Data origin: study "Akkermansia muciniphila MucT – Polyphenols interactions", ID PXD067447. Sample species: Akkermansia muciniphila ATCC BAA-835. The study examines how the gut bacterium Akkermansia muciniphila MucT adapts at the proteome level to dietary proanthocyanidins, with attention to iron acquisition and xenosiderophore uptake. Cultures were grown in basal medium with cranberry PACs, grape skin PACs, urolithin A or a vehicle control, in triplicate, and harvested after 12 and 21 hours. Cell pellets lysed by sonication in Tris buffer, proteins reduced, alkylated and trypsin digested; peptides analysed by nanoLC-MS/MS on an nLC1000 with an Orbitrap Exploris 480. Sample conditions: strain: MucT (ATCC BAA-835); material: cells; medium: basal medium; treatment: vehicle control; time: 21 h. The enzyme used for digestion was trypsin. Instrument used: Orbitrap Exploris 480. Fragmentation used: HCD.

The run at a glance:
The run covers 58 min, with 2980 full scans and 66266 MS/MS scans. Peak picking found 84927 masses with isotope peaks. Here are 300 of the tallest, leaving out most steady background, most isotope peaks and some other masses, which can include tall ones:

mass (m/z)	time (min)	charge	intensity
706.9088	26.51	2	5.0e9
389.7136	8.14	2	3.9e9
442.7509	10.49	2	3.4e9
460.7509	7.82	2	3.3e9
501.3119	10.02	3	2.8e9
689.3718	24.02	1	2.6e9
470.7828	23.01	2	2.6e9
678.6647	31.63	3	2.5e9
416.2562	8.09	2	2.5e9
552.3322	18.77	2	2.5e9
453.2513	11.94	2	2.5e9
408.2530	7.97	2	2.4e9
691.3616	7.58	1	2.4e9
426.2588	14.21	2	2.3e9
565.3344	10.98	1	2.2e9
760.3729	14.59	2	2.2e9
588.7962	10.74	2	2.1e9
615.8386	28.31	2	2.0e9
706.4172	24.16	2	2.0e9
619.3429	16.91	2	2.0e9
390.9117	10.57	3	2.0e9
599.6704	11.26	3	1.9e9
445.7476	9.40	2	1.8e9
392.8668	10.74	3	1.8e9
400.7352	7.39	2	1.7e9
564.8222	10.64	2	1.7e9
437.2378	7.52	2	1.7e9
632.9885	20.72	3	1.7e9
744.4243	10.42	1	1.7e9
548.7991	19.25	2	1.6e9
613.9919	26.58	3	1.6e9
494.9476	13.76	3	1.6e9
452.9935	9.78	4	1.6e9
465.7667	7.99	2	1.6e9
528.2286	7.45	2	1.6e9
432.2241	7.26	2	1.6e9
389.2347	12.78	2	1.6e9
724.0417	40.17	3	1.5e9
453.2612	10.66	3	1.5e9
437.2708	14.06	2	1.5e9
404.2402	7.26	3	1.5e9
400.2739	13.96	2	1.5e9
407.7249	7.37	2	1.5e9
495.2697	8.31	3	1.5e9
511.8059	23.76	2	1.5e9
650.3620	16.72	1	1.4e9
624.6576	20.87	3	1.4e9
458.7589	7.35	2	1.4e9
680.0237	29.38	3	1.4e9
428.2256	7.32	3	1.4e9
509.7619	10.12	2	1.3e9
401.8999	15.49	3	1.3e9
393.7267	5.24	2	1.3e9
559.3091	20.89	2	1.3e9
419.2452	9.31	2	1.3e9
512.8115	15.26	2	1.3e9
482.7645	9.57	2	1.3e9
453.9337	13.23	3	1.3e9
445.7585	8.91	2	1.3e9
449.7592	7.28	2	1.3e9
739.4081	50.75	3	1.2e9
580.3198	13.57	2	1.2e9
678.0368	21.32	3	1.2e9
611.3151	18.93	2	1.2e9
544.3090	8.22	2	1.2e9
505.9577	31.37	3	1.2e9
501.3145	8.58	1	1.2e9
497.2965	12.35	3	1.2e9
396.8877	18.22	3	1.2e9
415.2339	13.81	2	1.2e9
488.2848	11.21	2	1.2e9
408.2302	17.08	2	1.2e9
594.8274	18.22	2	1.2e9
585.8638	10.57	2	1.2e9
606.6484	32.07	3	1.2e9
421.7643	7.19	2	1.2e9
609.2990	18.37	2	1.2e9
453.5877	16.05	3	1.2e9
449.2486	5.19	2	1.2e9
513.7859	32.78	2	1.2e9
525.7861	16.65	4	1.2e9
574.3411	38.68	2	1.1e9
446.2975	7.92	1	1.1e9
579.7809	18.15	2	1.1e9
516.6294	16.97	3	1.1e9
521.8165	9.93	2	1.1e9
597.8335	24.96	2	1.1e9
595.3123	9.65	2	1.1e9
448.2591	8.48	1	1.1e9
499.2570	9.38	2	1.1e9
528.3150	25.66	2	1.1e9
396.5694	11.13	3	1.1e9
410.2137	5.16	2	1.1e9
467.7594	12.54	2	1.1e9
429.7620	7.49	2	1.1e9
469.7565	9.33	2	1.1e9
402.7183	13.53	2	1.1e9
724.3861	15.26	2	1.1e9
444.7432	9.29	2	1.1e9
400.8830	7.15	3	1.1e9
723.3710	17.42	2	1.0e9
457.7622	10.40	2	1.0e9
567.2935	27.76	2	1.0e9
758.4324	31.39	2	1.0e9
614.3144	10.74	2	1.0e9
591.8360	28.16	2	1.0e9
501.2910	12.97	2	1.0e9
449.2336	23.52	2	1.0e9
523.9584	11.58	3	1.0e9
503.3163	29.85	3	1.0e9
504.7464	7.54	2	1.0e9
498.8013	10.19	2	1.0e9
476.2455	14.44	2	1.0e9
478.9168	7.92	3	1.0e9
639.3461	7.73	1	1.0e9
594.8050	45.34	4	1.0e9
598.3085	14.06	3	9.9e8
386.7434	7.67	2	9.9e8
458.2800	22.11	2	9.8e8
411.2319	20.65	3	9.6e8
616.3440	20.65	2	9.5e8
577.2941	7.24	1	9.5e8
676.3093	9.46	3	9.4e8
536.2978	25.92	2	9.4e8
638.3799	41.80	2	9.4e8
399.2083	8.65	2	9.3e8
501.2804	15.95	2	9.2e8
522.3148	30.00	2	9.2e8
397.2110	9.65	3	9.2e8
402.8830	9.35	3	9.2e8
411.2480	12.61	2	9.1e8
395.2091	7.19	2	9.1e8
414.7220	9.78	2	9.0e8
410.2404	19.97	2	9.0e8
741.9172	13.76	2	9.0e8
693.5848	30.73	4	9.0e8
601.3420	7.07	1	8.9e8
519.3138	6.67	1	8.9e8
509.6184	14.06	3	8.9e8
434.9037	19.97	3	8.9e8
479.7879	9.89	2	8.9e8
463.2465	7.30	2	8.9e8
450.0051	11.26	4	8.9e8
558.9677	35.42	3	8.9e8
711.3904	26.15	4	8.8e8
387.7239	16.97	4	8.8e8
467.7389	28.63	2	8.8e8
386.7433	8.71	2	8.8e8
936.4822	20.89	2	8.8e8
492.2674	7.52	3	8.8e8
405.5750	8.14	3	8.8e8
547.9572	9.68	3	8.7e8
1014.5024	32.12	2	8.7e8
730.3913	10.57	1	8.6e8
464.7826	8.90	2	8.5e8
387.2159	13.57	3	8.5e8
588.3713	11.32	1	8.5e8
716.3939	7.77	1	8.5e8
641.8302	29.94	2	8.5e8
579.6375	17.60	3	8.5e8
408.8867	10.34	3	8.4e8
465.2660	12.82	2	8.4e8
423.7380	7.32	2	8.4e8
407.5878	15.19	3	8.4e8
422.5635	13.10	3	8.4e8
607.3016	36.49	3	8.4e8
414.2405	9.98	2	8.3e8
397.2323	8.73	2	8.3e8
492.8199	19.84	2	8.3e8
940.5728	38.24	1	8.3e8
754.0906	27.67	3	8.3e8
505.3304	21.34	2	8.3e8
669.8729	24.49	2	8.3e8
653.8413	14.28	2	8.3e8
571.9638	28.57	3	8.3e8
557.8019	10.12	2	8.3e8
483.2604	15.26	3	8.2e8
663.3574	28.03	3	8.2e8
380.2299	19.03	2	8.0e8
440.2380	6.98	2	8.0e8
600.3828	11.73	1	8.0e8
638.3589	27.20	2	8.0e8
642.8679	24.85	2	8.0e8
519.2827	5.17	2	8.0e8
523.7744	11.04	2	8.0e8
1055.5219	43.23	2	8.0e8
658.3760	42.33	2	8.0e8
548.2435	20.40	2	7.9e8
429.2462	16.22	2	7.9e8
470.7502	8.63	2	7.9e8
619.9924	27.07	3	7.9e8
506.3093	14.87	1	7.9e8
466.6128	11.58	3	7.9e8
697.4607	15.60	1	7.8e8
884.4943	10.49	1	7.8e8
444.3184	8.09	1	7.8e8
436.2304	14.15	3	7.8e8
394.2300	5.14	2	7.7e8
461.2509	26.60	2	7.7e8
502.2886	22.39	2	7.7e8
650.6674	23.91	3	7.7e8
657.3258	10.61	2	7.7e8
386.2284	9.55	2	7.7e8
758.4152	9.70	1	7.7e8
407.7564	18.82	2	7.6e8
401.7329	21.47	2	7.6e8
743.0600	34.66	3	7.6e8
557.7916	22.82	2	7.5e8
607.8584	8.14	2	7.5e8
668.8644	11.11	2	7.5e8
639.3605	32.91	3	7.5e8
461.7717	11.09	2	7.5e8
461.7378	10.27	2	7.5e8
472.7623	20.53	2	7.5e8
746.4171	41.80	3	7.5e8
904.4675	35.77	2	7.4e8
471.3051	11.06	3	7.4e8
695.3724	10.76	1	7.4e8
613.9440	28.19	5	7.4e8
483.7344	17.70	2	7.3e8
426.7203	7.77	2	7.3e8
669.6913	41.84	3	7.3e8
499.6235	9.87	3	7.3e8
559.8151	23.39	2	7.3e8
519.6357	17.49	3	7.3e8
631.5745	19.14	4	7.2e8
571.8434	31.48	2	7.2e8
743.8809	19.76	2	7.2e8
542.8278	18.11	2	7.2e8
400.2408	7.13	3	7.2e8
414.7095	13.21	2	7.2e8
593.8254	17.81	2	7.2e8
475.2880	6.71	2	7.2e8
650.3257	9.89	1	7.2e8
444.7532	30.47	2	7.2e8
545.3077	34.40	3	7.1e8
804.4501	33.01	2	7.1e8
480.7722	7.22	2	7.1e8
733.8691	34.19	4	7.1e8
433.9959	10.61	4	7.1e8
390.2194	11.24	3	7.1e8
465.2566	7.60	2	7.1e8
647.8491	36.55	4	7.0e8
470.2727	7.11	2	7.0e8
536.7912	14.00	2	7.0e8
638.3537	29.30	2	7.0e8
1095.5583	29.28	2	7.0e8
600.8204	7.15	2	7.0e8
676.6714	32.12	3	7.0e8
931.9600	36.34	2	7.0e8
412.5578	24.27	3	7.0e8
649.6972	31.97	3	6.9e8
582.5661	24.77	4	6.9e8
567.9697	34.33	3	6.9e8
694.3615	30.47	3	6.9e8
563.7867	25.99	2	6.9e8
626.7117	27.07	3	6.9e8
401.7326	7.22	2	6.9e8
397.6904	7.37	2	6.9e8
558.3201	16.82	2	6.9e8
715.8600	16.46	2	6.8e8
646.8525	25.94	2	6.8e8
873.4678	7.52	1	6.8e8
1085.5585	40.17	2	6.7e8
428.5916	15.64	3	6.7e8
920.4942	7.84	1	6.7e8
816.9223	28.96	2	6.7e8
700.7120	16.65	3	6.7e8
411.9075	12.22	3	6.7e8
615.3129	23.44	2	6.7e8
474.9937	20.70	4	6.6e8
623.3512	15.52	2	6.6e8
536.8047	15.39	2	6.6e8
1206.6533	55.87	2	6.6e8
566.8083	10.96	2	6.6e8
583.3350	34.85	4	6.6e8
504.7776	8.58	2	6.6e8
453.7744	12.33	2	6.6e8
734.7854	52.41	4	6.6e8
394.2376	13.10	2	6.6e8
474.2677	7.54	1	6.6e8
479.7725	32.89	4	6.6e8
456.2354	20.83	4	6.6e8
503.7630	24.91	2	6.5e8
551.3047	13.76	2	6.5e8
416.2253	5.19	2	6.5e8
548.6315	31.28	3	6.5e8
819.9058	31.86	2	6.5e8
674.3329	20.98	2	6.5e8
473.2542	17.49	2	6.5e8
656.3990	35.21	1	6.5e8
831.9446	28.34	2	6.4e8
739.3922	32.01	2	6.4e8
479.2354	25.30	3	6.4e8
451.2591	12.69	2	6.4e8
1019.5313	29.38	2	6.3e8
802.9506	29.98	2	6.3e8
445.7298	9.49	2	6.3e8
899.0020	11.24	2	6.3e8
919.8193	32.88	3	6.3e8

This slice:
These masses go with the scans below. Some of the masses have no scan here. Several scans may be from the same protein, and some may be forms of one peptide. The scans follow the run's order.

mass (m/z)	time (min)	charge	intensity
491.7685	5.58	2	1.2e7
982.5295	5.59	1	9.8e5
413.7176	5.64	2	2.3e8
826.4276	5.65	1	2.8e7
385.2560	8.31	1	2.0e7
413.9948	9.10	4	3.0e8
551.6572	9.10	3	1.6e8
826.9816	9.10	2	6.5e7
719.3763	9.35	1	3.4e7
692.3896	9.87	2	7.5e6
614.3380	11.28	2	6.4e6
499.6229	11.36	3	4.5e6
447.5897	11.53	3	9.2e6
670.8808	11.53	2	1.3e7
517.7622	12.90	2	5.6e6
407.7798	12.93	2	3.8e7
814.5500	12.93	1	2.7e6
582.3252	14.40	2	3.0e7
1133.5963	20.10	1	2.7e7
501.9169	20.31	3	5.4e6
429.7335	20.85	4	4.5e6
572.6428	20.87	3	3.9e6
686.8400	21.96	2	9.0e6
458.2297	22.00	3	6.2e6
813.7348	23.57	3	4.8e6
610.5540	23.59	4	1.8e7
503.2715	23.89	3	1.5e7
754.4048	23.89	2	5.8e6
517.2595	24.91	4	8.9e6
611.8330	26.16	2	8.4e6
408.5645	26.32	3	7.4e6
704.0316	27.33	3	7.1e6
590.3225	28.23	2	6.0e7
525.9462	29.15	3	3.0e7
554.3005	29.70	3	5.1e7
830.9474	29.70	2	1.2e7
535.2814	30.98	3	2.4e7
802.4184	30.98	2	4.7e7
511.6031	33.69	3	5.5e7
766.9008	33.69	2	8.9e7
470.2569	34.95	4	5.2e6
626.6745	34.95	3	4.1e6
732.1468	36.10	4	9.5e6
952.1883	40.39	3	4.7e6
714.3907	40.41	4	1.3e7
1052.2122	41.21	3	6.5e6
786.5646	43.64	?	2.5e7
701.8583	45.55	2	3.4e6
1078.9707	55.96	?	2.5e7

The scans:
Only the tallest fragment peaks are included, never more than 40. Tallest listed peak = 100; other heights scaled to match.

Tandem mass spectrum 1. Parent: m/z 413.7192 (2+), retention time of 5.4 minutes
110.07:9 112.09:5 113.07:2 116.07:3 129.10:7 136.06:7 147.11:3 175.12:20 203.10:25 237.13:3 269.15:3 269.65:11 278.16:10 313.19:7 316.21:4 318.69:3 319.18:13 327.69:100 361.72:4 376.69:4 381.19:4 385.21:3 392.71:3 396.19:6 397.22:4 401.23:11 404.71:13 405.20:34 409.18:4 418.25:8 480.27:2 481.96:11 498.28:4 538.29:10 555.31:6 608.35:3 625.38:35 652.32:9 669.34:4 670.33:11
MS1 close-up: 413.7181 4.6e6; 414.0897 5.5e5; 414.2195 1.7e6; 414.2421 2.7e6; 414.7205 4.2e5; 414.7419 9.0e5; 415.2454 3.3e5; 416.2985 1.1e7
Ions assigned:
175.12	y1
418.25	y3
555.31	y4
278.16	y4²⁺
327.69	y5²⁺
385.21	y6²⁺
409.18	b4
652.32	b6
401.23	y3-NH3
538.29	y4-NH3
269.15	y4-H2O²⁺
269.65	y4-NH3²⁺
318.69	y5-H2O²⁺
319.18	y5-NH3²⁺
376.69	y6-NH3²⁺
381.19	a4
404.71	parent-H2O²⁺
405.20	parent-NH3²⁺
237.13	internal-VH
480.27	internal-VHSR
110.07	immonium H
112.09	immonium R-NH3
Shortlist:
1. GDVHSRR: 0.99

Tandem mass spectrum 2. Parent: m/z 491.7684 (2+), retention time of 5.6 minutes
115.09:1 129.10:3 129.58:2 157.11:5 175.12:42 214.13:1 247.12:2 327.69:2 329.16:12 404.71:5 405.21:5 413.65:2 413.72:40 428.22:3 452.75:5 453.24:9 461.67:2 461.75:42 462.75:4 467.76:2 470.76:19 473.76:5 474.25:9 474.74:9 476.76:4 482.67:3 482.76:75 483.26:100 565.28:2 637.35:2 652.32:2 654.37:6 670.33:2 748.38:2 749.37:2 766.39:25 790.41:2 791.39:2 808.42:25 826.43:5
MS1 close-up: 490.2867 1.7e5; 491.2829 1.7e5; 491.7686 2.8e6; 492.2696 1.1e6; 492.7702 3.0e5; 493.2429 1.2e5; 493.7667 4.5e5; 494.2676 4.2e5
Relative to scan 1, this peptide measures about 156.10 Da heavier. Shared peaks include that scan's y1 and y5²⁺. Shifted by that mass: scan 1's b4 to 565.28 (b5 here), b6 to 808.42 (b7 here).
Ions assigned:
175.12	y1
654.37	y5
327.69	y5²⁺
826.43	y7
413.72	y7²⁺
214.13	b2
329.16	b3
428.22	b4
565.28	b5
652.32	b6
808.42	b7
404.71	b7²⁺
157.11	y1-H2O
637.35	y5-NH3
405.21	y7-NH3²⁺
790.41	b7-H2O
791.39	b7-NH3
482.76	parent-H2O²⁺
483.26	parent-NH3²⁺
Shortlist:
1. RGDVHSRR: 0.99

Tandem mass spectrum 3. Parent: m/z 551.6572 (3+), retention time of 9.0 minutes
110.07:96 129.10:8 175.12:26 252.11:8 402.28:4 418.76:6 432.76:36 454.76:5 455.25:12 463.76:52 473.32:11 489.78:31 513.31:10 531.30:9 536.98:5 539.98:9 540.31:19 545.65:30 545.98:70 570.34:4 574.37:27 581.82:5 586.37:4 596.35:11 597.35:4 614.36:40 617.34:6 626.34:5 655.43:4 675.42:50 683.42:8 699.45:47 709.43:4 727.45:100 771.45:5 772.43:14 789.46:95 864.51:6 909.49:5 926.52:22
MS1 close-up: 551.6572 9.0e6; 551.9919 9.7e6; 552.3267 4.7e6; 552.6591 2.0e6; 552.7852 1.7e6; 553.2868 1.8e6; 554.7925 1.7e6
Ions assigned:
175.12	y1
402.28	y3
473.32	y4
574.37	y5
675.42	y6
789.46	y7
926.52	y8
463.76	y8²⁺
513.31	b5
614.36	b6
727.45	b7
864.51	b8
432.76	b8²⁺
489.78	b9²⁺
540.31	b10²⁺
626.34	b12²⁺
771.45	y7-H2O
772.43	y7-NH3
909.49	y8-NH3
454.76	y8-H2O²⁺
455.25	y8-NH3²⁺
596.35	b6-H2O
709.43	b7-H2O
581.82	b11-H2O²⁺
617.34	b12-H2O²⁺
586.37	a6
699.45	a7
545.65	parent-H2O³⁺
545.98	parent-NH3³⁺
252.11	internal-HN
110.07	immonium H
Shortlist:
1. RLATATIHNTTAVKR: 0.99

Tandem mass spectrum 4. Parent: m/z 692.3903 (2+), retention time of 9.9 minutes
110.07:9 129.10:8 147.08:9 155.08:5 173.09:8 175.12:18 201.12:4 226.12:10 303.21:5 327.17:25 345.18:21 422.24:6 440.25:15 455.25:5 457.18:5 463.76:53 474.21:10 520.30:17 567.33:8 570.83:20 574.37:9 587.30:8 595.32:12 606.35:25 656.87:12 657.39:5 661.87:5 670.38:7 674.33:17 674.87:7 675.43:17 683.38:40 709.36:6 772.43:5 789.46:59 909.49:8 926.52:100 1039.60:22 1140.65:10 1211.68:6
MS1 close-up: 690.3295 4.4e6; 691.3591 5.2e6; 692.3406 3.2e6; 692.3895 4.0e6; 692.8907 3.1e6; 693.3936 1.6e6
Against scan 3, the neutral mass is about 269.18 Da lighter. The peaks in common include that scan's y1, y5, y7, y8 and y8²⁺. Shifted by that mass: that scan's b6 to 345.18 (b4 here), b8 to 595.32 (b6 here).
Ions assigned:
175.12	y1
303.21	y2
574.37	y5
789.46	y7
926.52	y8
463.76	y8²⁺
1039.60	y9
520.30	y9²⁺
1140.65	y10
570.83	y10²⁺
1211.68	y11
606.35	y11²⁺
656.87	y12²⁺
173.09	b2
345.18	b4
595.32	b6
709.36	b7
772.43	y7-NH3
909.49	y8-NH3
455.25	y8-NH3²⁺
155.08	b2-H2O
226.12	b3-H2O
327.17	b4-H2O
440.25	b5-H2O
567.33	a6
683.38	parent-H2O²⁺
110.07	immonium H
Shortlist:
1. ATATIHNTTAVKR: 0.99

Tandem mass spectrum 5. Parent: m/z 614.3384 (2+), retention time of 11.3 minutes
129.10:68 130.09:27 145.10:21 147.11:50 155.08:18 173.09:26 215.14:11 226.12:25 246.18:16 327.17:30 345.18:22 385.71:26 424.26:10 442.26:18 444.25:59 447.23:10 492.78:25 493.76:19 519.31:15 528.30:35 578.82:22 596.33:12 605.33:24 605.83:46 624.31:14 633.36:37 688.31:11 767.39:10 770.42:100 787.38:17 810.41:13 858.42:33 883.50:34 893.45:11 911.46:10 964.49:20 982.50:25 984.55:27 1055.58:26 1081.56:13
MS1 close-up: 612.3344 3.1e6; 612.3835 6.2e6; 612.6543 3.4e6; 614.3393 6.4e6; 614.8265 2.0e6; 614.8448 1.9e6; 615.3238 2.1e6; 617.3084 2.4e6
Compared with scan 4, the neutral mass is about 156.10 Da lighter. Shared peaks include scan 4's b2 and b4. Moved by the same mass, divided by the ion's charge: scan 4's y2 to 147.11 (y1 here), y7 to 633.36 (y6 here), y8 to 770.42 (y7 here), y8²⁺ to 385.71 (y7²⁺ here), y9 to 883.50 (y8 here).
Ions assigned:
147.11	y1
246.18	y2
633.36	y6
770.42	y7
385.71	y7²⁺
883.50	y8
442.26	y8²⁺
984.55	y9
492.78	y9²⁺
1055.58	y10
528.30	y10²⁺
578.82	y11²⁺
173.09	b2
345.18	b4
810.41	b8
911.46	b9
982.50	b10
1081.56	b11
129.10	y1-H2O
130.09	y1-NH3
155.08	b2-H2O
226.12	b3-H2O
327.17	b4-H2O
893.45	b9-H2O
447.23	b9-H2O²⁺
964.49	b10-H2O
145.10	a2
605.33	parent-H2O²⁺
605.83	parent-NH3²⁺
215.14	internal-TI
Shortlist:
1. ATATIHNTTAVK: 0.99

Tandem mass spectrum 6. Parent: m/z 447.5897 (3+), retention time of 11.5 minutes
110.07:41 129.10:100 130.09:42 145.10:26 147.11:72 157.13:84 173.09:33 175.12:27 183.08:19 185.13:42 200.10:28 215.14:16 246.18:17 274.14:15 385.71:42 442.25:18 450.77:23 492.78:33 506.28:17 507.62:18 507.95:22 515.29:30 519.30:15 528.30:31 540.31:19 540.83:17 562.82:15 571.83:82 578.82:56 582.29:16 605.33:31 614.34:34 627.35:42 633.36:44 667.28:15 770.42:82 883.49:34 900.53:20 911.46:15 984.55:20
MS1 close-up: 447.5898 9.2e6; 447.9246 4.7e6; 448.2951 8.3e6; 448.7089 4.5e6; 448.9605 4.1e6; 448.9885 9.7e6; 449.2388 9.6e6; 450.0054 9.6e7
Compared with scan 5, the neutral mass is about 113.09 Da heavier. The peaks in common include scan 5's y7, y7²⁺, y8, y8²⁺, y9, y9²⁺, y10²⁺ and y11²⁺.
Ions assigned:
147.11	y1
246.18	y2
633.36	y6
770.42	y7
385.71	y7²⁺
883.49	y8
442.25	y8²⁺
984.55	y9
492.78	y9²⁺
528.30	y10²⁺
578.82	y11²⁺
614.34	y12²⁺
185.13	b2
129.10	y1-H2O
130.09	y1-NH3
605.33	y12-H2O²⁺
157.13	a2
145.10	internal-AT-CO
173.09	internal-AT
215.14	internal-TI
274.14	internal-TAT
110.07	immonium H
Shortlist:
1. LATATIHNTTAVK: 0.99

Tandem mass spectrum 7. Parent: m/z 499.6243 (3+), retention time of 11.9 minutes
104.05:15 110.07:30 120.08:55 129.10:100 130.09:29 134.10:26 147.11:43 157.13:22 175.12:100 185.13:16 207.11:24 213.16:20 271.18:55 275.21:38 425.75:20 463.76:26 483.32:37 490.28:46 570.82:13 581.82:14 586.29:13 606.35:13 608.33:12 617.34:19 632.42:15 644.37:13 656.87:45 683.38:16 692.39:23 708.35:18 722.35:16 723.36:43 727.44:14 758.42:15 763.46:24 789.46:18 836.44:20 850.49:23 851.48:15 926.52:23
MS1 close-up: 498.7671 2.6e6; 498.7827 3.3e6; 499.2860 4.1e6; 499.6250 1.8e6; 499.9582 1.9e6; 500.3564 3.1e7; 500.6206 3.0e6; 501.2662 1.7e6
Relative to scan 4, the neutral mass is about 113.09 Da heavier. Shared peaks include scan 4's y1, y7, y8, y8²⁺, y10²⁺, y11²⁺ and y12²⁺.
Ions assigned:
175.12	y1
789.46	y7
926.52	y8
463.76	y8²⁺
570.82	y10²⁺
606.35	y11²⁺
656.87	y12²⁺
692.39	y13²⁺
185.13	b2
683.38	y13-H2O²⁺
157.13	a2
110.07	immonium H
Shortlist:
1. LATATIHNTTAVKR: 0.99

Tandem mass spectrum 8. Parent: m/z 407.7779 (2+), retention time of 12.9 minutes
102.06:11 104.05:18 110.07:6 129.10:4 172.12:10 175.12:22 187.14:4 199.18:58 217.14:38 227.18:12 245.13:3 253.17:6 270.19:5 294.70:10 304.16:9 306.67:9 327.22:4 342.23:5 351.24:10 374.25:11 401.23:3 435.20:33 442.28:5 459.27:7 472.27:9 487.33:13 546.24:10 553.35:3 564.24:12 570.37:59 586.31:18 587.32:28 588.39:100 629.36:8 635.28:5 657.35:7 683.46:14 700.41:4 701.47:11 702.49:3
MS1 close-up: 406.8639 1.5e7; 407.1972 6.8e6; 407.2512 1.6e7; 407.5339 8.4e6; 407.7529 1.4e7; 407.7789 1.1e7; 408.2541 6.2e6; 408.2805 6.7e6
Ions assigned:
175.12	y1
374.25	y3
487.33	y4
588.39	y5
294.70	y5²⁺
701.47	y6
351.24	y6²⁺
227.18	b2
570.37	y5-H2O
683.46	y6-H2O
342.23	y6-H2O²⁺
199.18	a2
Shortlist:
1. LITLAKR: 0.99

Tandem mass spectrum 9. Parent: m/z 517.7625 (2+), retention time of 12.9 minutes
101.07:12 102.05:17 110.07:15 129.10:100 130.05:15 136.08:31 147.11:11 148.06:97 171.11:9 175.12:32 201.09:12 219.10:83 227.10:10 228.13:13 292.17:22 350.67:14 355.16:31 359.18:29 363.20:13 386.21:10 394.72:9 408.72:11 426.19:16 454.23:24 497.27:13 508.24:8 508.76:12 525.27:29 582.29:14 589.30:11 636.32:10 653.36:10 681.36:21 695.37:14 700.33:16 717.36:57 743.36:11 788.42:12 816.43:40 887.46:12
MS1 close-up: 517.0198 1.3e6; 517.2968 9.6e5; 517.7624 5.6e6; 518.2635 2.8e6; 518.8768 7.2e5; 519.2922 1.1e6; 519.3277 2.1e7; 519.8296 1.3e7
Ions assigned:
148.06	y1
219.10	y2
743.36	y7
292.17	b2
363.20	b3
589.30	b5
717.36	b6
359.18	b6²⁺
816.43	b7
408.72	b7²⁺
887.46	b8
130.05	y1-H2O
201.09	y2-H2O
700.33	b6-NH3
350.67	b6-NH3²⁺
171.11	internal-VA
227.10	internal-PE
228.13	internal-QV
355.16	internal-PEQ
454.23	internal-PEQV
525.27	internal-PEQVA
101.07	immonium Q
102.05	immonium E
136.08	immonium Y
Shortlist:
1. YKAPEQVAE: 0.99

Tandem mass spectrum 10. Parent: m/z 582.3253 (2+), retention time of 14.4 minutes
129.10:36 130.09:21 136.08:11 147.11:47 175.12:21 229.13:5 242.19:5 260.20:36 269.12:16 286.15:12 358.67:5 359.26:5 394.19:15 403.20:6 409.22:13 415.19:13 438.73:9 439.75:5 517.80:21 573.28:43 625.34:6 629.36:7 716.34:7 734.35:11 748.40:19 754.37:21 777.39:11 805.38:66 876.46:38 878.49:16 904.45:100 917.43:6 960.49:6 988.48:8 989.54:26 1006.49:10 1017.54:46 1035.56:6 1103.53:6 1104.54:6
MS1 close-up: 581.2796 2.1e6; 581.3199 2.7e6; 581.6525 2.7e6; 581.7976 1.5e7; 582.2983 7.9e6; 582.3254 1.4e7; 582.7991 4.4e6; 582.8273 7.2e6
Ions assigned:
147.11	y1
260.20	y2
359.26	y3
878.49	y8
439.75	y8²⁺
517.80	y9²⁺
286.15	b2
734.35	b6
805.38	b7
403.20	b7²⁺
904.45	b8
1017.54	b9
129.10	y1-H2O
130.09	y1-NH3
242.19	y2-H2O
269.12	b2-NH3
716.34	b6-H2O
358.67	b6-H2O²⁺
394.19	b7-H2O²⁺
777.39	a7
876.46	a8
989.54	a9
136.08	immonium Y
Shortlist:
1. ERPYSTAVLK: 0.99
Another precursor seems to contribute: REEPLEYAR (2+, m/z 581.80): y1 175.12, y3 409.22, b3 415.19, y6 748.40, b6 754.37, b7 917.43, b8 988.48, y8 1006.49

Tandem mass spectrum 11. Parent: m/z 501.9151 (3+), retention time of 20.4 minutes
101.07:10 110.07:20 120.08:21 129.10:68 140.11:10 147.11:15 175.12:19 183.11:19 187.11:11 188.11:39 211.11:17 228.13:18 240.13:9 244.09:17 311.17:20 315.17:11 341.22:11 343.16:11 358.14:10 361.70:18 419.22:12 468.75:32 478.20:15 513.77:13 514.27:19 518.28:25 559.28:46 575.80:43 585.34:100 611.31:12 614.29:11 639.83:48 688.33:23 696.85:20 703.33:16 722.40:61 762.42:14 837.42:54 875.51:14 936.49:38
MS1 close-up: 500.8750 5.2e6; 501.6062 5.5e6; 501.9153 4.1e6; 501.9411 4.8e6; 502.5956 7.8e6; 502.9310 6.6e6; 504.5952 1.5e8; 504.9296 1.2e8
Ions assigned: no assignments
Shortlist: no peptide assigned

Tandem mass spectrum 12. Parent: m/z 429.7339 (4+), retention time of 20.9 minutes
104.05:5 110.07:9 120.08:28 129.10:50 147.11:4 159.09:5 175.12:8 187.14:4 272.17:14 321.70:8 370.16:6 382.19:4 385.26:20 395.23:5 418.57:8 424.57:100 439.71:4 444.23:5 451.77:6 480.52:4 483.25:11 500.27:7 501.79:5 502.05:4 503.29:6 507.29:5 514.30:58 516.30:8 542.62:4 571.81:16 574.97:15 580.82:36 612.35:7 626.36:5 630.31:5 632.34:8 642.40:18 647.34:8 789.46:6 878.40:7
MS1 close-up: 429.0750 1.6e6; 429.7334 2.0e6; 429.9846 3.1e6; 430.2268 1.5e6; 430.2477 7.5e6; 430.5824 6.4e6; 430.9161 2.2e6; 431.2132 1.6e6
Ions assigned:
147.11	y1
503.29	y4
632.34	y5
382.19	y6²⁺
878.40	y7
439.71	y7²⁺
626.36	b5
129.10	y1-H2O
104.05	immonium M
Shortlist:
1. IIRENVLDMEEARK: 0.90

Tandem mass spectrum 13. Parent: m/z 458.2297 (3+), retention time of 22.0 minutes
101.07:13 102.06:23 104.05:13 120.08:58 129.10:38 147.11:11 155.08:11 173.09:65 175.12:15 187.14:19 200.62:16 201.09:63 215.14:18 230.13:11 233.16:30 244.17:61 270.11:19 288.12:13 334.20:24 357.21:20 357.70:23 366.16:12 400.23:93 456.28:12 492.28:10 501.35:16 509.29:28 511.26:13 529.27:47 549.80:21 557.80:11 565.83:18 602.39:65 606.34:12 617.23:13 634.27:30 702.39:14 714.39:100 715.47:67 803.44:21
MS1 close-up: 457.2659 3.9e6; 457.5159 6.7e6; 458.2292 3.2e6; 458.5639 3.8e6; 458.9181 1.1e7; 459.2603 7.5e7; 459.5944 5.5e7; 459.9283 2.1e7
Ions assigned:
175.12	y1
400.23	y4
200.62	y4²⁺
529.27	y5
634.27	b5
511.26	y5-H2O
102.06	immonium E
104.05	immonium M
Shortlist:
1. MKMENPLEPAGR: 0.90

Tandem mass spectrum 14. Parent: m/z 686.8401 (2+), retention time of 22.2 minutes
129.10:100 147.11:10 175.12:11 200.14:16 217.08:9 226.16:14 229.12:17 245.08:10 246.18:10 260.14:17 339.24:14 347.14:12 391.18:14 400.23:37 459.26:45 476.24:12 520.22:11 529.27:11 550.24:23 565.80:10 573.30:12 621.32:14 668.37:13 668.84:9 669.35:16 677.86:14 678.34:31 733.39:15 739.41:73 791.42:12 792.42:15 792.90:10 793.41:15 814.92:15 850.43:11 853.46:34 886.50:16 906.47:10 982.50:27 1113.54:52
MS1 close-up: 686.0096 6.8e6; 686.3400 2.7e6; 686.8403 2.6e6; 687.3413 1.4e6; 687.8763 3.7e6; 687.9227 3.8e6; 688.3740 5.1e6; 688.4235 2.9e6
Same neutral mass as scan 13, at another charge and at about the same time. Recurring here: that scan's y1, y4 and y5.
Ions assigned:
175.12	y1
400.23	y4
529.27	y5
739.41	y7
853.46	y8
982.50	y9
1113.54	y10
621.32	y11²⁺
260.14	b2
391.18	b3
520.22	b4
Shortlist:
1. MKMENPLEPAGR: 0.99

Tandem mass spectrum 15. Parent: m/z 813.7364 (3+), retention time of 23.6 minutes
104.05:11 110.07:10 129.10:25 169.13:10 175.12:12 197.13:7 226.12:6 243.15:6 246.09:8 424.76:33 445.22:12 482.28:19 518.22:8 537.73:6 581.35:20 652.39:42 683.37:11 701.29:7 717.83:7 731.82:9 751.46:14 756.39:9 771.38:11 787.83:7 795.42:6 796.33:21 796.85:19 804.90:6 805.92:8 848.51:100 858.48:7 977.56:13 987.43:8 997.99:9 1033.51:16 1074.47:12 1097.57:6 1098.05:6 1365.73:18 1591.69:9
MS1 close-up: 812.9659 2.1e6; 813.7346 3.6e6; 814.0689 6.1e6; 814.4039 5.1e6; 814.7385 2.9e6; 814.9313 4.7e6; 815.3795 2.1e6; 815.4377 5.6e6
Ions assigned:
175.12	y1
482.28	y4
581.35	y5
652.39	y6
751.46	y7
848.51	y8
424.76	y8²⁺
977.56	y9
1365.73	y13
683.37	y13²⁺
795.42	y15²⁺
997.99	y18²⁺
1033.51	y19²⁺
246.09	b2
445.22	b4
987.43	b8
1074.47	b9
537.73	b9²⁺
731.82	b13²⁺
1591.69	b14
787.83	b14-NH3²⁺
169.13	internal-PV-CO
197.13	internal-PV
243.15	internal-NK
518.22	internal-PSGFE
104.05	immonium M
110.07	immonium H
Shortlist:
1. MNKAFEEHSPSGFEPVAVAVHR: 0.99

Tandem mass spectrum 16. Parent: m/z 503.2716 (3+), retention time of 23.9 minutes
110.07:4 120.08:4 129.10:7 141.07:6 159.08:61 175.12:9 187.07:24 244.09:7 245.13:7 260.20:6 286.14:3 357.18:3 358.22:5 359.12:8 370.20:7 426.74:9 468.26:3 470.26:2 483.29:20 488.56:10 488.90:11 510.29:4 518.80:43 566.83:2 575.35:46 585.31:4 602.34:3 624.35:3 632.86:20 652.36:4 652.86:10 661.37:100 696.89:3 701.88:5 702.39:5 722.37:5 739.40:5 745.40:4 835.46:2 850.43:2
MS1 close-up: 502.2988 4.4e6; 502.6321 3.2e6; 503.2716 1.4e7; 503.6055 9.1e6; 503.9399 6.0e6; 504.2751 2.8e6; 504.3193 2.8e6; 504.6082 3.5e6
Ions assigned:
175.12	y1
602.34	y5
739.40	y6
370.20	y6²⁺
426.74	y7²⁺
483.29	y8²⁺
518.80	y9²⁺
575.35	y10²⁺
632.86	y11²⁺
661.37	y12²⁺
696.89	y13²⁺
187.07	b2
244.09	b3
359.12	b4
585.31	y5-NH3
722.37	y6-NH3
510.29	y9-NH3²⁺
566.83	y10-NH3²⁺
624.35	y11-NH3²⁺
652.36	y12-H2O²⁺
652.86	y12-NH3²⁺
159.08	a2
286.14	internal-GDL
357.18	internal-AGDL
110.07	immonium H
Shortlist:
1. DAGDLALLHAARER: 0.99

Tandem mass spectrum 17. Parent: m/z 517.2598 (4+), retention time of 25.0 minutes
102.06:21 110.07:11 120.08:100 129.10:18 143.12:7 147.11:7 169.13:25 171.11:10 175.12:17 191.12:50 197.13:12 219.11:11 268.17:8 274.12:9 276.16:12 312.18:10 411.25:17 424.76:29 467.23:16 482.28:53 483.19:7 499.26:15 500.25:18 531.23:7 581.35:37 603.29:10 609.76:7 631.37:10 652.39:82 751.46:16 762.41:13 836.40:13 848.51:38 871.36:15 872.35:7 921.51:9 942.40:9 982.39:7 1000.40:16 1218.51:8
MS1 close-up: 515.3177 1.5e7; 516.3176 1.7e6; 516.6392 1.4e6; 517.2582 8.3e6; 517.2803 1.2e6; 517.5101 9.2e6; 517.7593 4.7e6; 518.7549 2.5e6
Compared with scan 15, this peptide measures about 373.18 Da lighter. The peaks in common include that scan's y1, y4, y5, y6, y7, y8 and y8²⁺. Moved by the same mass: scan 15's b14 to 1218.51 (b11 here).
Ions assigned:
175.12	y1
312.18	y2
411.25	y3
482.28	y4
581.35	y5
652.39	y6
751.46	y7
848.51	y8
424.76	y8²⁺
219.11	b2
942.40	b9
1218.51	b11
609.76	b11²⁺
191.12	a2
143.12	internal-VA-CO
169.13	internal-PV-CO
171.11	internal-VA
197.13	internal-PV
268.17	internal-PVA
102.06	immonium E
110.07	immonium H
120.08	immonium F
Shortlist:
1. AFEEHSPSGFEPVAVAVHR: 0.99

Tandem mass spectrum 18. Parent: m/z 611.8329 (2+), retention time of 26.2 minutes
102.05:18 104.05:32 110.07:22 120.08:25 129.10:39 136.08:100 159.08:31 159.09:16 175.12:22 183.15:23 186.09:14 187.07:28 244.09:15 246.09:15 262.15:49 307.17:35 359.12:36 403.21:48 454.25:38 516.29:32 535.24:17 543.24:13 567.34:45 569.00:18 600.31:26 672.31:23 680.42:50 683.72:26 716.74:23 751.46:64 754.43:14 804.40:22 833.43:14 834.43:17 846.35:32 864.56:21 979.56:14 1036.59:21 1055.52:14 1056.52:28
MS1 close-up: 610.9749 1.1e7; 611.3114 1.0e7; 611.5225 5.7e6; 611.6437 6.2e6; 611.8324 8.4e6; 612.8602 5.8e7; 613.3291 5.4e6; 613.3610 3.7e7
Relative to scan 16, the neutral mass is about 285.14 Da lighter. The peaks in common include scan 16's b2, b3, b4 and y1. Shifted by that mass: scan 16's y6 to 454.25 (y4 here).
Ions assigned:
175.12	y1
454.25	y4
567.34	y5
680.42	y6
751.46	y7
979.56	y9
1036.59	y10
187.07	b2
244.09	b3
359.12	b4
543.24	b6
159.08	a2
110.07	immonium H
Shortlist:
1. DAGDLALLHAAR: 0.99

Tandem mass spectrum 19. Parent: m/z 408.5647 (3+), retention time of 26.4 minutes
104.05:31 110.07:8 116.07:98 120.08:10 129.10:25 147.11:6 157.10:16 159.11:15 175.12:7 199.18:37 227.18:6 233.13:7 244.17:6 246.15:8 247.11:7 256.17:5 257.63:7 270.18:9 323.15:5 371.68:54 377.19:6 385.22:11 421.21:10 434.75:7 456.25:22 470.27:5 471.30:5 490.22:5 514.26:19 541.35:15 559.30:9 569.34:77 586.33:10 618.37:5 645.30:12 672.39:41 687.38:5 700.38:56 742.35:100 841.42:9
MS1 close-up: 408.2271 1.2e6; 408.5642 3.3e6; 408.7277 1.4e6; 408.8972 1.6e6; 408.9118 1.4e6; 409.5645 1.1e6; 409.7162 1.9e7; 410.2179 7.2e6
Ions assigned:
175.12	y1
377.19	y3
514.26	y4
257.63	y4²⁺
645.30	y5
323.15	y5²⁺
742.35	y6
371.68	y6²⁺
841.42	y7
421.21	y7²⁺
227.18	b2
199.18	a2
256.17	internal-GVV
270.18	internal-LGV
104.05	immonium M
110.07	immonium H
Shortlist:
1. LLGVVPMHAMR: 0.99

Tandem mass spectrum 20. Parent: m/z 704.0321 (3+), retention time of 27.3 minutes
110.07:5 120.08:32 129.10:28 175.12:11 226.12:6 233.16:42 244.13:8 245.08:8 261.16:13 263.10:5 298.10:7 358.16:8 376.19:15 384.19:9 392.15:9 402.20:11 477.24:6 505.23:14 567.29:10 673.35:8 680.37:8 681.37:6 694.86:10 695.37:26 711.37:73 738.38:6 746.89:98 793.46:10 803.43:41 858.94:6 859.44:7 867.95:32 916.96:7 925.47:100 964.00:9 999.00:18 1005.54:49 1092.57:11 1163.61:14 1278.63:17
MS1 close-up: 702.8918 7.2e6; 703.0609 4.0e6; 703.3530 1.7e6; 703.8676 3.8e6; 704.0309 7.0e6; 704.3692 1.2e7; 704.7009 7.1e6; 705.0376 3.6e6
Ions assigned:
175.12	y1
681.37	y6
711.37	y12²⁺
746.89	y13²⁺
803.43	y14²⁺
867.95	y15²⁺
925.47	y16²⁺
999.00	y17²⁺
261.16	b2
376.19	b3
505.23	b4
738.38	y13-NH3²⁺
858.94	y15-H2O²⁺
859.44	y15-NH3²⁺
916.96	y16-NH3²⁺
233.16	a2
477.24	a4
245.08	internal-DE
263.10	internal-FD
358.16	internal-DEI
392.15	internal-FDE
120.08	immonium F
Shortlist:
1. LFDEIAPLC[Propionamide]AERKGGYTR: 0.35
2. none of these: 0.65

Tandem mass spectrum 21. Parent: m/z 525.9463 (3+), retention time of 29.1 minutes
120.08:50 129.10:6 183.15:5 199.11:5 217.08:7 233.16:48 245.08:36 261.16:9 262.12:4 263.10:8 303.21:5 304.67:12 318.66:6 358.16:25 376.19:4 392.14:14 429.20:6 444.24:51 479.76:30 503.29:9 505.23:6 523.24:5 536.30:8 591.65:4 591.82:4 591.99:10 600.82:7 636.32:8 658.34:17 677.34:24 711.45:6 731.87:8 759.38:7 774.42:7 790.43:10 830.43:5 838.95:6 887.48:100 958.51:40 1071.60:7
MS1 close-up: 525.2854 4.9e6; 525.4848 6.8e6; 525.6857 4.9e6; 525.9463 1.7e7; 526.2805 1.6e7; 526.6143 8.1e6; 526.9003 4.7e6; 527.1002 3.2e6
Ions assigned:
303.21	y2
503.29	y4
677.34	y5
790.43	y6
887.48	y7
444.24	y7²⁺
958.51	y8
479.76	y8²⁺
1071.60	y9
536.30	y9²⁺
600.82	y10²⁺
658.34	y11²⁺
731.87	y12²⁺
261.16	b2
376.19	b3
505.23	b4
129.10	y1-H2O
591.82	y10-H2O²⁺
233.16	a2
217.08	internal-DE-CO
245.08	internal-DE
263.10	internal-FD
358.16	internal-DEI
392.14	internal-FDE
429.20	internal-DEIA
120.08	immonium F
Shortlist:
1. LFDEIAPLC[Propionamide]AERK: 0.75
2. none of these: 0.25

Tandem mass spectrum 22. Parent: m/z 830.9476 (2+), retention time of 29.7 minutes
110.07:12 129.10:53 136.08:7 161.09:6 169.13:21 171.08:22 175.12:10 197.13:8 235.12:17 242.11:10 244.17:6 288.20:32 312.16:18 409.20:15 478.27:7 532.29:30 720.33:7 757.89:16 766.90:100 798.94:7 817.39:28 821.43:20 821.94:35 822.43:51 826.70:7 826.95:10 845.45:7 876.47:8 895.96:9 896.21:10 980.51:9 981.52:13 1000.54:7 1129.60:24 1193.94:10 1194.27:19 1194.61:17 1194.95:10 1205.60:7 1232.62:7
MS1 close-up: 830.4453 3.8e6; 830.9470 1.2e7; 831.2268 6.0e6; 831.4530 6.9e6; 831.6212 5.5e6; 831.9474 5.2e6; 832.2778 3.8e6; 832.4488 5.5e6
Ions assigned:
1129.60	y10
532.29	b4
845.45	b7
757.89	b13²⁺
129.10	y1-H2O
821.94	parent-H2O²⁺
822.43	parent-NH3²⁺
Shortlist:
1. RLFDEIAPLCAERK: 0.90

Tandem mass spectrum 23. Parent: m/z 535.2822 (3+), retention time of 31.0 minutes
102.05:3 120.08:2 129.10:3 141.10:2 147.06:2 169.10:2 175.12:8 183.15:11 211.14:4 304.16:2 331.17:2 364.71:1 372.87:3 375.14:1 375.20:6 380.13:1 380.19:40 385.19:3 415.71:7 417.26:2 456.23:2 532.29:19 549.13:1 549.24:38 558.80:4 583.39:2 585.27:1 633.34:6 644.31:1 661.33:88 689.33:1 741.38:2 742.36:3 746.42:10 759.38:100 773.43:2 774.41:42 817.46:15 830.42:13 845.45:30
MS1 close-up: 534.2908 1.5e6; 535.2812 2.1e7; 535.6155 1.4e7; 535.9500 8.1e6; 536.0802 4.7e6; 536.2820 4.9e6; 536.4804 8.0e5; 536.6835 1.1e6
Ions assigned:
175.12	y1
304.16	y2
375.20	y3
549.24	y4
759.38	y6
380.19	y6²⁺
830.42	y7
415.71	y7²⁺
417.26	b3
532.29	b4
661.33	b5
331.17	b5²⁺
774.41	b6
845.45	b7
742.36	y6-NH3
644.31	b5-NH3
633.34	a5
746.42	a6
817.46	a7
141.10	internal-AP-CO
169.10	internal-AP
183.15	internal-PL-CO
211.14	internal-PL
385.19	internal-PLC[Propionamide]
456.23	internal-APLC[Propionamide]
585.27	internal-PLC[Propionamide]AE
102.05	immonium E
120.08	immonium F
Shortlist:
1. RLFDEIAPLC[Propionamide]AER: 0.90

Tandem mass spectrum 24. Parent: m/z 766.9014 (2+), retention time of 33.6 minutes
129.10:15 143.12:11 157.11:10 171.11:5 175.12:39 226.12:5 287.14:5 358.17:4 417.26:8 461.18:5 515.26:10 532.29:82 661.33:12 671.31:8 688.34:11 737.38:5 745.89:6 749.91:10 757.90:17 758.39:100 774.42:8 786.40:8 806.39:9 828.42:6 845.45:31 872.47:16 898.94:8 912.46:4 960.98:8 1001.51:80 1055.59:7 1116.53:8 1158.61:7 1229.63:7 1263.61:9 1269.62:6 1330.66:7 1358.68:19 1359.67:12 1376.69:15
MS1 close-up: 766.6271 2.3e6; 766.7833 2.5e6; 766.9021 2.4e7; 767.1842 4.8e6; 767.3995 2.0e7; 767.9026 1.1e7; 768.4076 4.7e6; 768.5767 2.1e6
Relative to scan 23, this peptide measures about 71.04 Da lighter. The peaks in common include scan 23's b3, b4, b5, b6, b7 and y1. Shifted by that mass: scan 23's y6 to 688.34.
Ions assigned:
175.12	y1
688.34	y6
872.47	y8
1001.51	y9
1116.53	y10
1263.61	y11
1376.69	y12
417.26	b3
532.29	b4
661.33	b5
774.42	b6
845.45	b7
1055.59	b9
1158.61	b10
1229.63	b11
1358.68	b12
157.11	y1-H2O
287.14	y2-NH3
358.17	y3-NH3
461.18	y4-NH3
1359.67	y12-NH3
515.26	b4-NH3
828.42	b7-NH3
757.90	parent-H2O²⁺
758.39	parent-NH3²⁺
Shortlist:
1. RLFDEIAPLCAER: 0.99

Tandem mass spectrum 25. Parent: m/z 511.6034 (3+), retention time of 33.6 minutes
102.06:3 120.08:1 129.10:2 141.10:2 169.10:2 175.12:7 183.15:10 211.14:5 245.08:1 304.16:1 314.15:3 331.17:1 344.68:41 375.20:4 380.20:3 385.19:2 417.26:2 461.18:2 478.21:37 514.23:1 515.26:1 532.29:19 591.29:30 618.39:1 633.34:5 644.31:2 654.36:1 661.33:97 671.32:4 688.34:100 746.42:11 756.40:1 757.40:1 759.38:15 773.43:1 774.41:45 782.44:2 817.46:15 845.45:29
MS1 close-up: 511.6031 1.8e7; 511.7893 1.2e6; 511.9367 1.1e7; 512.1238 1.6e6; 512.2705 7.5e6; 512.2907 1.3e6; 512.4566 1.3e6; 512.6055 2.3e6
The same neutral mass as scan 24, at another charge and at about the same time. Shared peaks include that scan's b3, b4, b5, b6, b7, y1 and y6.
Ions assigned:
175.12	y1
304.16	y2
375.20	y3
478.21	y4
591.29	y5
688.34	y6
344.68	y6²⁺
759.38	y7
380.20	y7²⁺
417.26	b3
532.29	b4
661.33	b5
331.17	b5²⁺
774.41	b6
845.45	b7
461.18	y4-NH3
671.32	y6-NH3
515.26	b4-NH3
644.31	b5-NH3
756.40	b6-H2O
633.34	a5
746.42	a6
817.46	a7
141.10	internal-AP-CO
169.10	internal-AP
183.15	internal-PL-CO
211.14	internal-PL
245.08	internal-DE
314.15	internal-PLC
385.19	internal-APLC
514.23	internal-PLCAE
102.06	immonium E
120.08	immonium F
Shortlist:
1. RLFDEIAPLCAER: 0.99

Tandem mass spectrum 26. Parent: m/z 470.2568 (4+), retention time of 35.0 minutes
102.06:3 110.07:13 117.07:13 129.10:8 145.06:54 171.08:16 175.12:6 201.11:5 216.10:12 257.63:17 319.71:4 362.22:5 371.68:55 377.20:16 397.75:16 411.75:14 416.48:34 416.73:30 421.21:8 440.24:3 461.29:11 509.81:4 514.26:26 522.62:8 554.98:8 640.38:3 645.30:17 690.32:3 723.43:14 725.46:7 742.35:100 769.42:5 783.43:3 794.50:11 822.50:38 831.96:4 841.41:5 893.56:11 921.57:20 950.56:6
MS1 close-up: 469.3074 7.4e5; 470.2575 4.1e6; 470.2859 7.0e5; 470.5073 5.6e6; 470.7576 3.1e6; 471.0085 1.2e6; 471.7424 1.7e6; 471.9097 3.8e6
Relative to scan 19, the neutral mass is about 654.33 Da heavier. Recurring here: scan 19's y3, y4, y4²⁺, y5, y6, y6²⁺, y7 and y7²⁺.
Ions assigned:
175.12	y1
377.20	y3
514.26	y4
257.63	y4²⁺
645.30	y5
742.35	y6
371.68	y6²⁺
841.41	y7
421.21	y7²⁺
783.43	y13²⁺
522.62	y13³⁺
831.96	y14²⁺
554.98	y14³⁺
416.48	y14⁴⁺
145.06	b2
216.10	b3
117.07	a2
440.24	internal-PWR
723.43	internal-PWRLLG
110.07	immonium H
416.73	y14⁴⁺+i
Shortlist:
1. SGAPWRLLGVVPMHAMR: 0.99

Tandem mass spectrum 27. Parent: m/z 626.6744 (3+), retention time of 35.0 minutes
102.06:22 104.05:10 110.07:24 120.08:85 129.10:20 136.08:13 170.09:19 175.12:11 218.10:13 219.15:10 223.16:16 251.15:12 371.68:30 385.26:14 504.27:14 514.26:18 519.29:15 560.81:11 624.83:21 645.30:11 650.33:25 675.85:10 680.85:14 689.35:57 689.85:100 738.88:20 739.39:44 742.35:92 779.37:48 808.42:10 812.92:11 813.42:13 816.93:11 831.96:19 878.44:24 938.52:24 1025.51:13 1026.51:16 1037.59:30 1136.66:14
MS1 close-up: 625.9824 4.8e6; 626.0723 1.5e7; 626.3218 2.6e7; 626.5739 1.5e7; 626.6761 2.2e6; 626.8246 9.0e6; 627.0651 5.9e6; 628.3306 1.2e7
The same neutral mass as scan 26, in a different charge state and at about the same time. The peaks in common include scan 26's y1, y4, y5, y6, y6²⁺ and y14²⁺.
Ions assigned:
175.12	y1
514.26	y4
645.30	y5
742.35	y6
371.68	y6²⁺
831.96	y14²⁺
938.52	b9
1037.59	b10
1136.66	b11
104.05	immonium M
110.07	immonium H
Shortlist:
1. SGAPWRLLGVVPMHAMR: 0.90
Another precursor seems to contribute: HIYRHTPTLEEVFVEMTRKD (4+, m/z 626.07): b2 251.15, y4 519.29, y5 650.33, y6 779.37, b6 808.42, y7 878.44, y8 1025.51

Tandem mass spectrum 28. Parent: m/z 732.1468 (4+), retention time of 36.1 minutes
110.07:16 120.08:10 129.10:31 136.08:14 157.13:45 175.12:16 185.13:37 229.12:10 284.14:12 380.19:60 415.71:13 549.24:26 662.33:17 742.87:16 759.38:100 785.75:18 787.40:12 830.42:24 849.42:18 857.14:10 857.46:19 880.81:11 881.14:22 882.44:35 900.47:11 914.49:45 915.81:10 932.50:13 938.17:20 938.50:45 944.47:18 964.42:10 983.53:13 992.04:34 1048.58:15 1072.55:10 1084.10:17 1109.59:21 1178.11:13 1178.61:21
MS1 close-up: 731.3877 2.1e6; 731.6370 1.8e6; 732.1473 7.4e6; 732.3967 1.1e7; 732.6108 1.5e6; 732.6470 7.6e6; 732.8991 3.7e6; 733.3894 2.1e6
Against scan 23, this peptide measures about 1321.73 Da heavier. Recurring here: scan 23's y1, y4, y6, y6²⁺, y7 and y7²⁺. Shifted by that mass, divided by the ion's charge: that scan's b5²⁺ to 992.04 (b18²⁺ here).
Ions assigned:
175.12	y1
549.24	y4
662.33	y5
759.38	y6
380.19	y6²⁺
830.42	y7
415.71	y7²⁺
1072.55	y9
1109.59	y19²⁺
1178.11	y20²⁺
785.75	y20³⁺
857.14	y22³⁺
880.81	y23³⁺
914.49	y24³⁺
938.17	y25³⁺
185.13	b2
992.04	b18²⁺
1048.58	b19²⁺
1084.10	b20²⁺
857.46	y14-H2O²⁺
983.53	b18-NH3²⁺
157.13	a2
110.07	immonium H
120.08	immonium F
881.14	y23³⁺+i
938.50	y25³⁺+i
1178.61	y20²⁺+i
Shortlist:
1. LATATIHNTTAVKRLFDEIAPLC[Propionamide]AER: 0.70
2. none of these: 0.30

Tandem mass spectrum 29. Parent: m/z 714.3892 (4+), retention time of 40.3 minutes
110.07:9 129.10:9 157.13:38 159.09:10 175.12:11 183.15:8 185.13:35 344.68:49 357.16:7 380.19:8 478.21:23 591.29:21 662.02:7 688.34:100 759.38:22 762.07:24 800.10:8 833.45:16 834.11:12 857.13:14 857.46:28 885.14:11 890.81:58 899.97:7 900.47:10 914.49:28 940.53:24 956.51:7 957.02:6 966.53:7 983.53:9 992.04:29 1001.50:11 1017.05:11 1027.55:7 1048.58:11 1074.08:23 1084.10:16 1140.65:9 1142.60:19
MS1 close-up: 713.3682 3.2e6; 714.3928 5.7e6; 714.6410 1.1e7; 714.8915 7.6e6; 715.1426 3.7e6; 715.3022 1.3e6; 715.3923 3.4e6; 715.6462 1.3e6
Compared with scan 25, this peptide measures about 1321.74 Da heavier. The peaks in common include scan 25's y1, y4, y5, y6, y6²⁺, y7 and y7²⁺. Moved by the same mass, divided by the ion's charge: scan 25's b5²⁺ to 992.04 (b18²⁺ here).
Ions assigned:
175.12	y1
478.21	y4
591.29	y5
688.34	y6
344.68	y6²⁺
759.38	y7
380.19	y7²⁺
966.53	y17²⁺
1017.05	y18²⁺
1074.08	y19²⁺
1142.60	y20²⁺
762.07	y20³⁺
833.45	y22³⁺
857.13	y23³⁺
890.81	y24³⁺
914.49	y25³⁺
185.13	b2
992.04	b18²⁺
1048.58	b19²⁺
1084.10	b20²⁺
983.53	b18-NH3²⁺
157.13	a2
110.07	immonium H
Shortlist:
1. LATATIHNTTAVKRLFDEIAPLCAER: 0.99

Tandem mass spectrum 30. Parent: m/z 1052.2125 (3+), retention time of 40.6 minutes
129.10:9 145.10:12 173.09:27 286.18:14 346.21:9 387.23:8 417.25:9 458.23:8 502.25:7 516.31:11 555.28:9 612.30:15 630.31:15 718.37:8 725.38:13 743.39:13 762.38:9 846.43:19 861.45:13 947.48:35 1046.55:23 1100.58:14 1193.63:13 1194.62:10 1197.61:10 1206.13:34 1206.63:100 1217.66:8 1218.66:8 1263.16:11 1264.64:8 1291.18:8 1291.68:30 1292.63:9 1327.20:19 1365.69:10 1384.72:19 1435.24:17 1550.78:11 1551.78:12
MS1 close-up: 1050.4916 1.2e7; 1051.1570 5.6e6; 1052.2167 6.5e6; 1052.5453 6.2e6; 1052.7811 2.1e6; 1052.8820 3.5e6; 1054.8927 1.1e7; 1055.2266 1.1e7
Ions assigned:
145.10	y3²⁺
346.21	y4
417.25	y5
516.31	y6
718.37	y8
846.43	y10
947.48	y11
1046.55	y12
1193.63	y13
1264.64	y14
1365.69	y15
1550.78	y17
1206.13	y25²⁺
173.09	b2
286.18	b3
387.23	b4
502.25	b5
630.31	b7
743.39	b8
129.10	y1-H2O
1197.61	y25-NH3²⁺
555.28	b6-H2O
612.30	b7-H2O
725.38	b8-H2O
1206.63	y25²⁺+i
1551.78	y17+i
Shortlist:
1. TALTDAGLPDIGEHLVGQTAFVTGASDVAGAAK via the M+1 peak: 0.90

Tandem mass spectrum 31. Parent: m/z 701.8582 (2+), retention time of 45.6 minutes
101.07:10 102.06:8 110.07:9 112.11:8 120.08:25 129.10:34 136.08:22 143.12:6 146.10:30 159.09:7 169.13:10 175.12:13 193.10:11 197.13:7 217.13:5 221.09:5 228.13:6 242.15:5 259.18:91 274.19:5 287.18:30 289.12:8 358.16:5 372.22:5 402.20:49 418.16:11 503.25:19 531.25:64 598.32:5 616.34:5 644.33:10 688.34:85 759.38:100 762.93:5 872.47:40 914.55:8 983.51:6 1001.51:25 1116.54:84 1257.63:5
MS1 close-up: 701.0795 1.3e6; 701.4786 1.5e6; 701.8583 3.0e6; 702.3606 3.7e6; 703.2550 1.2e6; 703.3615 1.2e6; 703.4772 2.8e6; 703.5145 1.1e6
Against scan 24, this peptide measures about 130.09 Da lighter. Recurring here: scan 24's y1, y6, y8, y9 and y10. Shifted by that mass: scan 24's b3 to 287.18 (b2 here), b4 to 402.20 (b3 here), b5 to 531.25 (b4 here), b6 to 644.33 (b5 here).
Ions assigned:
175.12	y1
688.34	y6
759.38	y7
872.47	y8
1001.51	y9
1116.54	y10
287.18	b2
402.20	b3
531.25	b4
644.33	b5
112.11	a1
259.18	a2
503.25	a4
616.34	a5
358.16	internal-DEI
102.06	immonium E
120.08	immonium F
Shortlist:
1. [Delta:H(2)C(2)]-LFDEIAPLCAER: 0.85
2. none of these: 0.15

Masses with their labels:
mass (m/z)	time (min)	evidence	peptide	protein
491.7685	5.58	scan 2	RGDVHSRR	rplQ
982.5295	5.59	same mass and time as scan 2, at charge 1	RGDVHSRR	rplQ
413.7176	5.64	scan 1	GDVHSRR	rplQ
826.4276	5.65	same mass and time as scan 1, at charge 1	GDVHSRR	rplQ
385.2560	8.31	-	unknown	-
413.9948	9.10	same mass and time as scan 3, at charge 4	RLATATIHNTTAVKR	rplQ
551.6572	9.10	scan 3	RLATATIHNTTAVKR	rplQ
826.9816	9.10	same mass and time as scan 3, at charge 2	RLATATIHNTTAVKR	rplQ
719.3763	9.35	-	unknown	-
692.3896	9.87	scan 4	ATATIHNTTAVKR	rplQ
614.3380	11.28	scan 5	ATATIHNTTAVK	rplQ
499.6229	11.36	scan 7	LATATIHNTTAVKR	rplQ
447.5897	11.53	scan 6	LATATIHNTTAVK	rplQ
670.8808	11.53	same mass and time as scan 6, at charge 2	LATATIHNTTAVK	rplQ
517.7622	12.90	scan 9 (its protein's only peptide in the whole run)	YKAPEQVAE	Sulfatase (B2UNV9) (rests on one peptide)
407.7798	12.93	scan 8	LITLAKR	rplQ
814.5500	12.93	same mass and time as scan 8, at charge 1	LITLAKR	rplQ
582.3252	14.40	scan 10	ERPYSTAVLK	Cytochrome B561 (B2UPR1)
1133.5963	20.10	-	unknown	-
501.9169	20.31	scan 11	unknown	-
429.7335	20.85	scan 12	IIRENVLDMEEARK	proA
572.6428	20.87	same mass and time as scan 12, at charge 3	IIRENVLDMEEARK	proA
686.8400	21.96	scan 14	MKMENPLEPAGR	proA
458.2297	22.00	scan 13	MKMENPLEPAGR	proA
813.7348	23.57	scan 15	MNKAFEEHSPSGFEPVAVAVHR	Cytochrome B561 (B2UPR1)
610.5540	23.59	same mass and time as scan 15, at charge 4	MNKAFEEHSPSGFEPVAVAVHR	Cytochrome B561 (B2UPR1)
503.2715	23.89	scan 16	DAGDLALLHAARER	Cytochrome B561 (B2UPR1)
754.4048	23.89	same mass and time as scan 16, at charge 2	DAGDLALLHAARER	Cytochrome B561 (B2UPR1)
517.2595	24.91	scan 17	AFEEHSPSGFEPVAVAVHR	Cytochrome B561 (B2UPR1)
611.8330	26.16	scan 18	DAGDLALLHAAR	Cytochrome B561 (B2UPR1)
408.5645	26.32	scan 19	LLGVVPMHAMR	Cytochrome B561 (B2UPR1)
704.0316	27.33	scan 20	LFDEIAPLC[Propionamide]AERKGGYTR (only a guess)	rplQ, if the peptide is right
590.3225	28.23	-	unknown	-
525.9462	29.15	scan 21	LFDEIAPLC[Propionamide]AERK (uncertain)	rplQ, if the peptide is right
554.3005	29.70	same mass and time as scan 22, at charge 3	RLFDEIAPLCAERK	rplQ
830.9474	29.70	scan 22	RLFDEIAPLCAERK	rplQ
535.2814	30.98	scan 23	RLFDEIAPLC[Propionamide]AER	rplQ
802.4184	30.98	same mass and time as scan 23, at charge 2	RLFDEIAPLC[Propionamide]AER	rplQ
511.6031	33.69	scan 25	RLFDEIAPLCAER	rplQ
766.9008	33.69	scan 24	RLFDEIAPLCAER	rplQ
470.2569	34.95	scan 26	SGAPWRLLGVVPMHAMR	Cytochrome B561 (B2UPR1)
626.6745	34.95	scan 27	SGAPWRLLGVVPMHAMR	Cytochrome B561 (B2UPR1)
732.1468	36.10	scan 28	LATATIHNTTAVKRLFDEIAPLC[Propionamide]AER (uncertain)	rplQ, if the peptide is right
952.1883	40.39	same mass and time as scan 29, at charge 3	LATATIHNTTAVKRLFDEIAPLCAER	rplQ
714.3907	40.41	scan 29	LATATIHNTTAVKRLFDEIAPLCAER	rplQ
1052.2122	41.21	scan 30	TALTDAGLPDIGEHLVGQTAFVTGASDVAGAAK via the M+1 peak	rplJ
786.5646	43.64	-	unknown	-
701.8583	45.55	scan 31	[Delta:H(2)C(2)]-LFDEIAPLCAER	rplQ
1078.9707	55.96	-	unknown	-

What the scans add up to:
- Scans 1, 2, 3, 4, 5, 6, 7, 8, 22, 23, 24, 25, 29 and 31: 12 peptides of Large ribosomal subunit protein bL17 (rplQ, B2UL54). These scans cover residues 51-91 of its 136 residues. Scans 20, 21 and 28 may belong here too.
- Scans 10, 15, 16, 17, 18, 19, 26 and 27: 7 peptides of Cytochrome B561 (Amuc_2130, B2UPR1). These scans cover residues 43-56, 75-84 and 118-156 of its 390 residues.
- Scans 12, 13 and 14: 2 peptides of Gamma-glutamyl phosphate reductase (proA, B2UNZ6). These scans cover residues 1-12 and 47-60 of its 429 residues.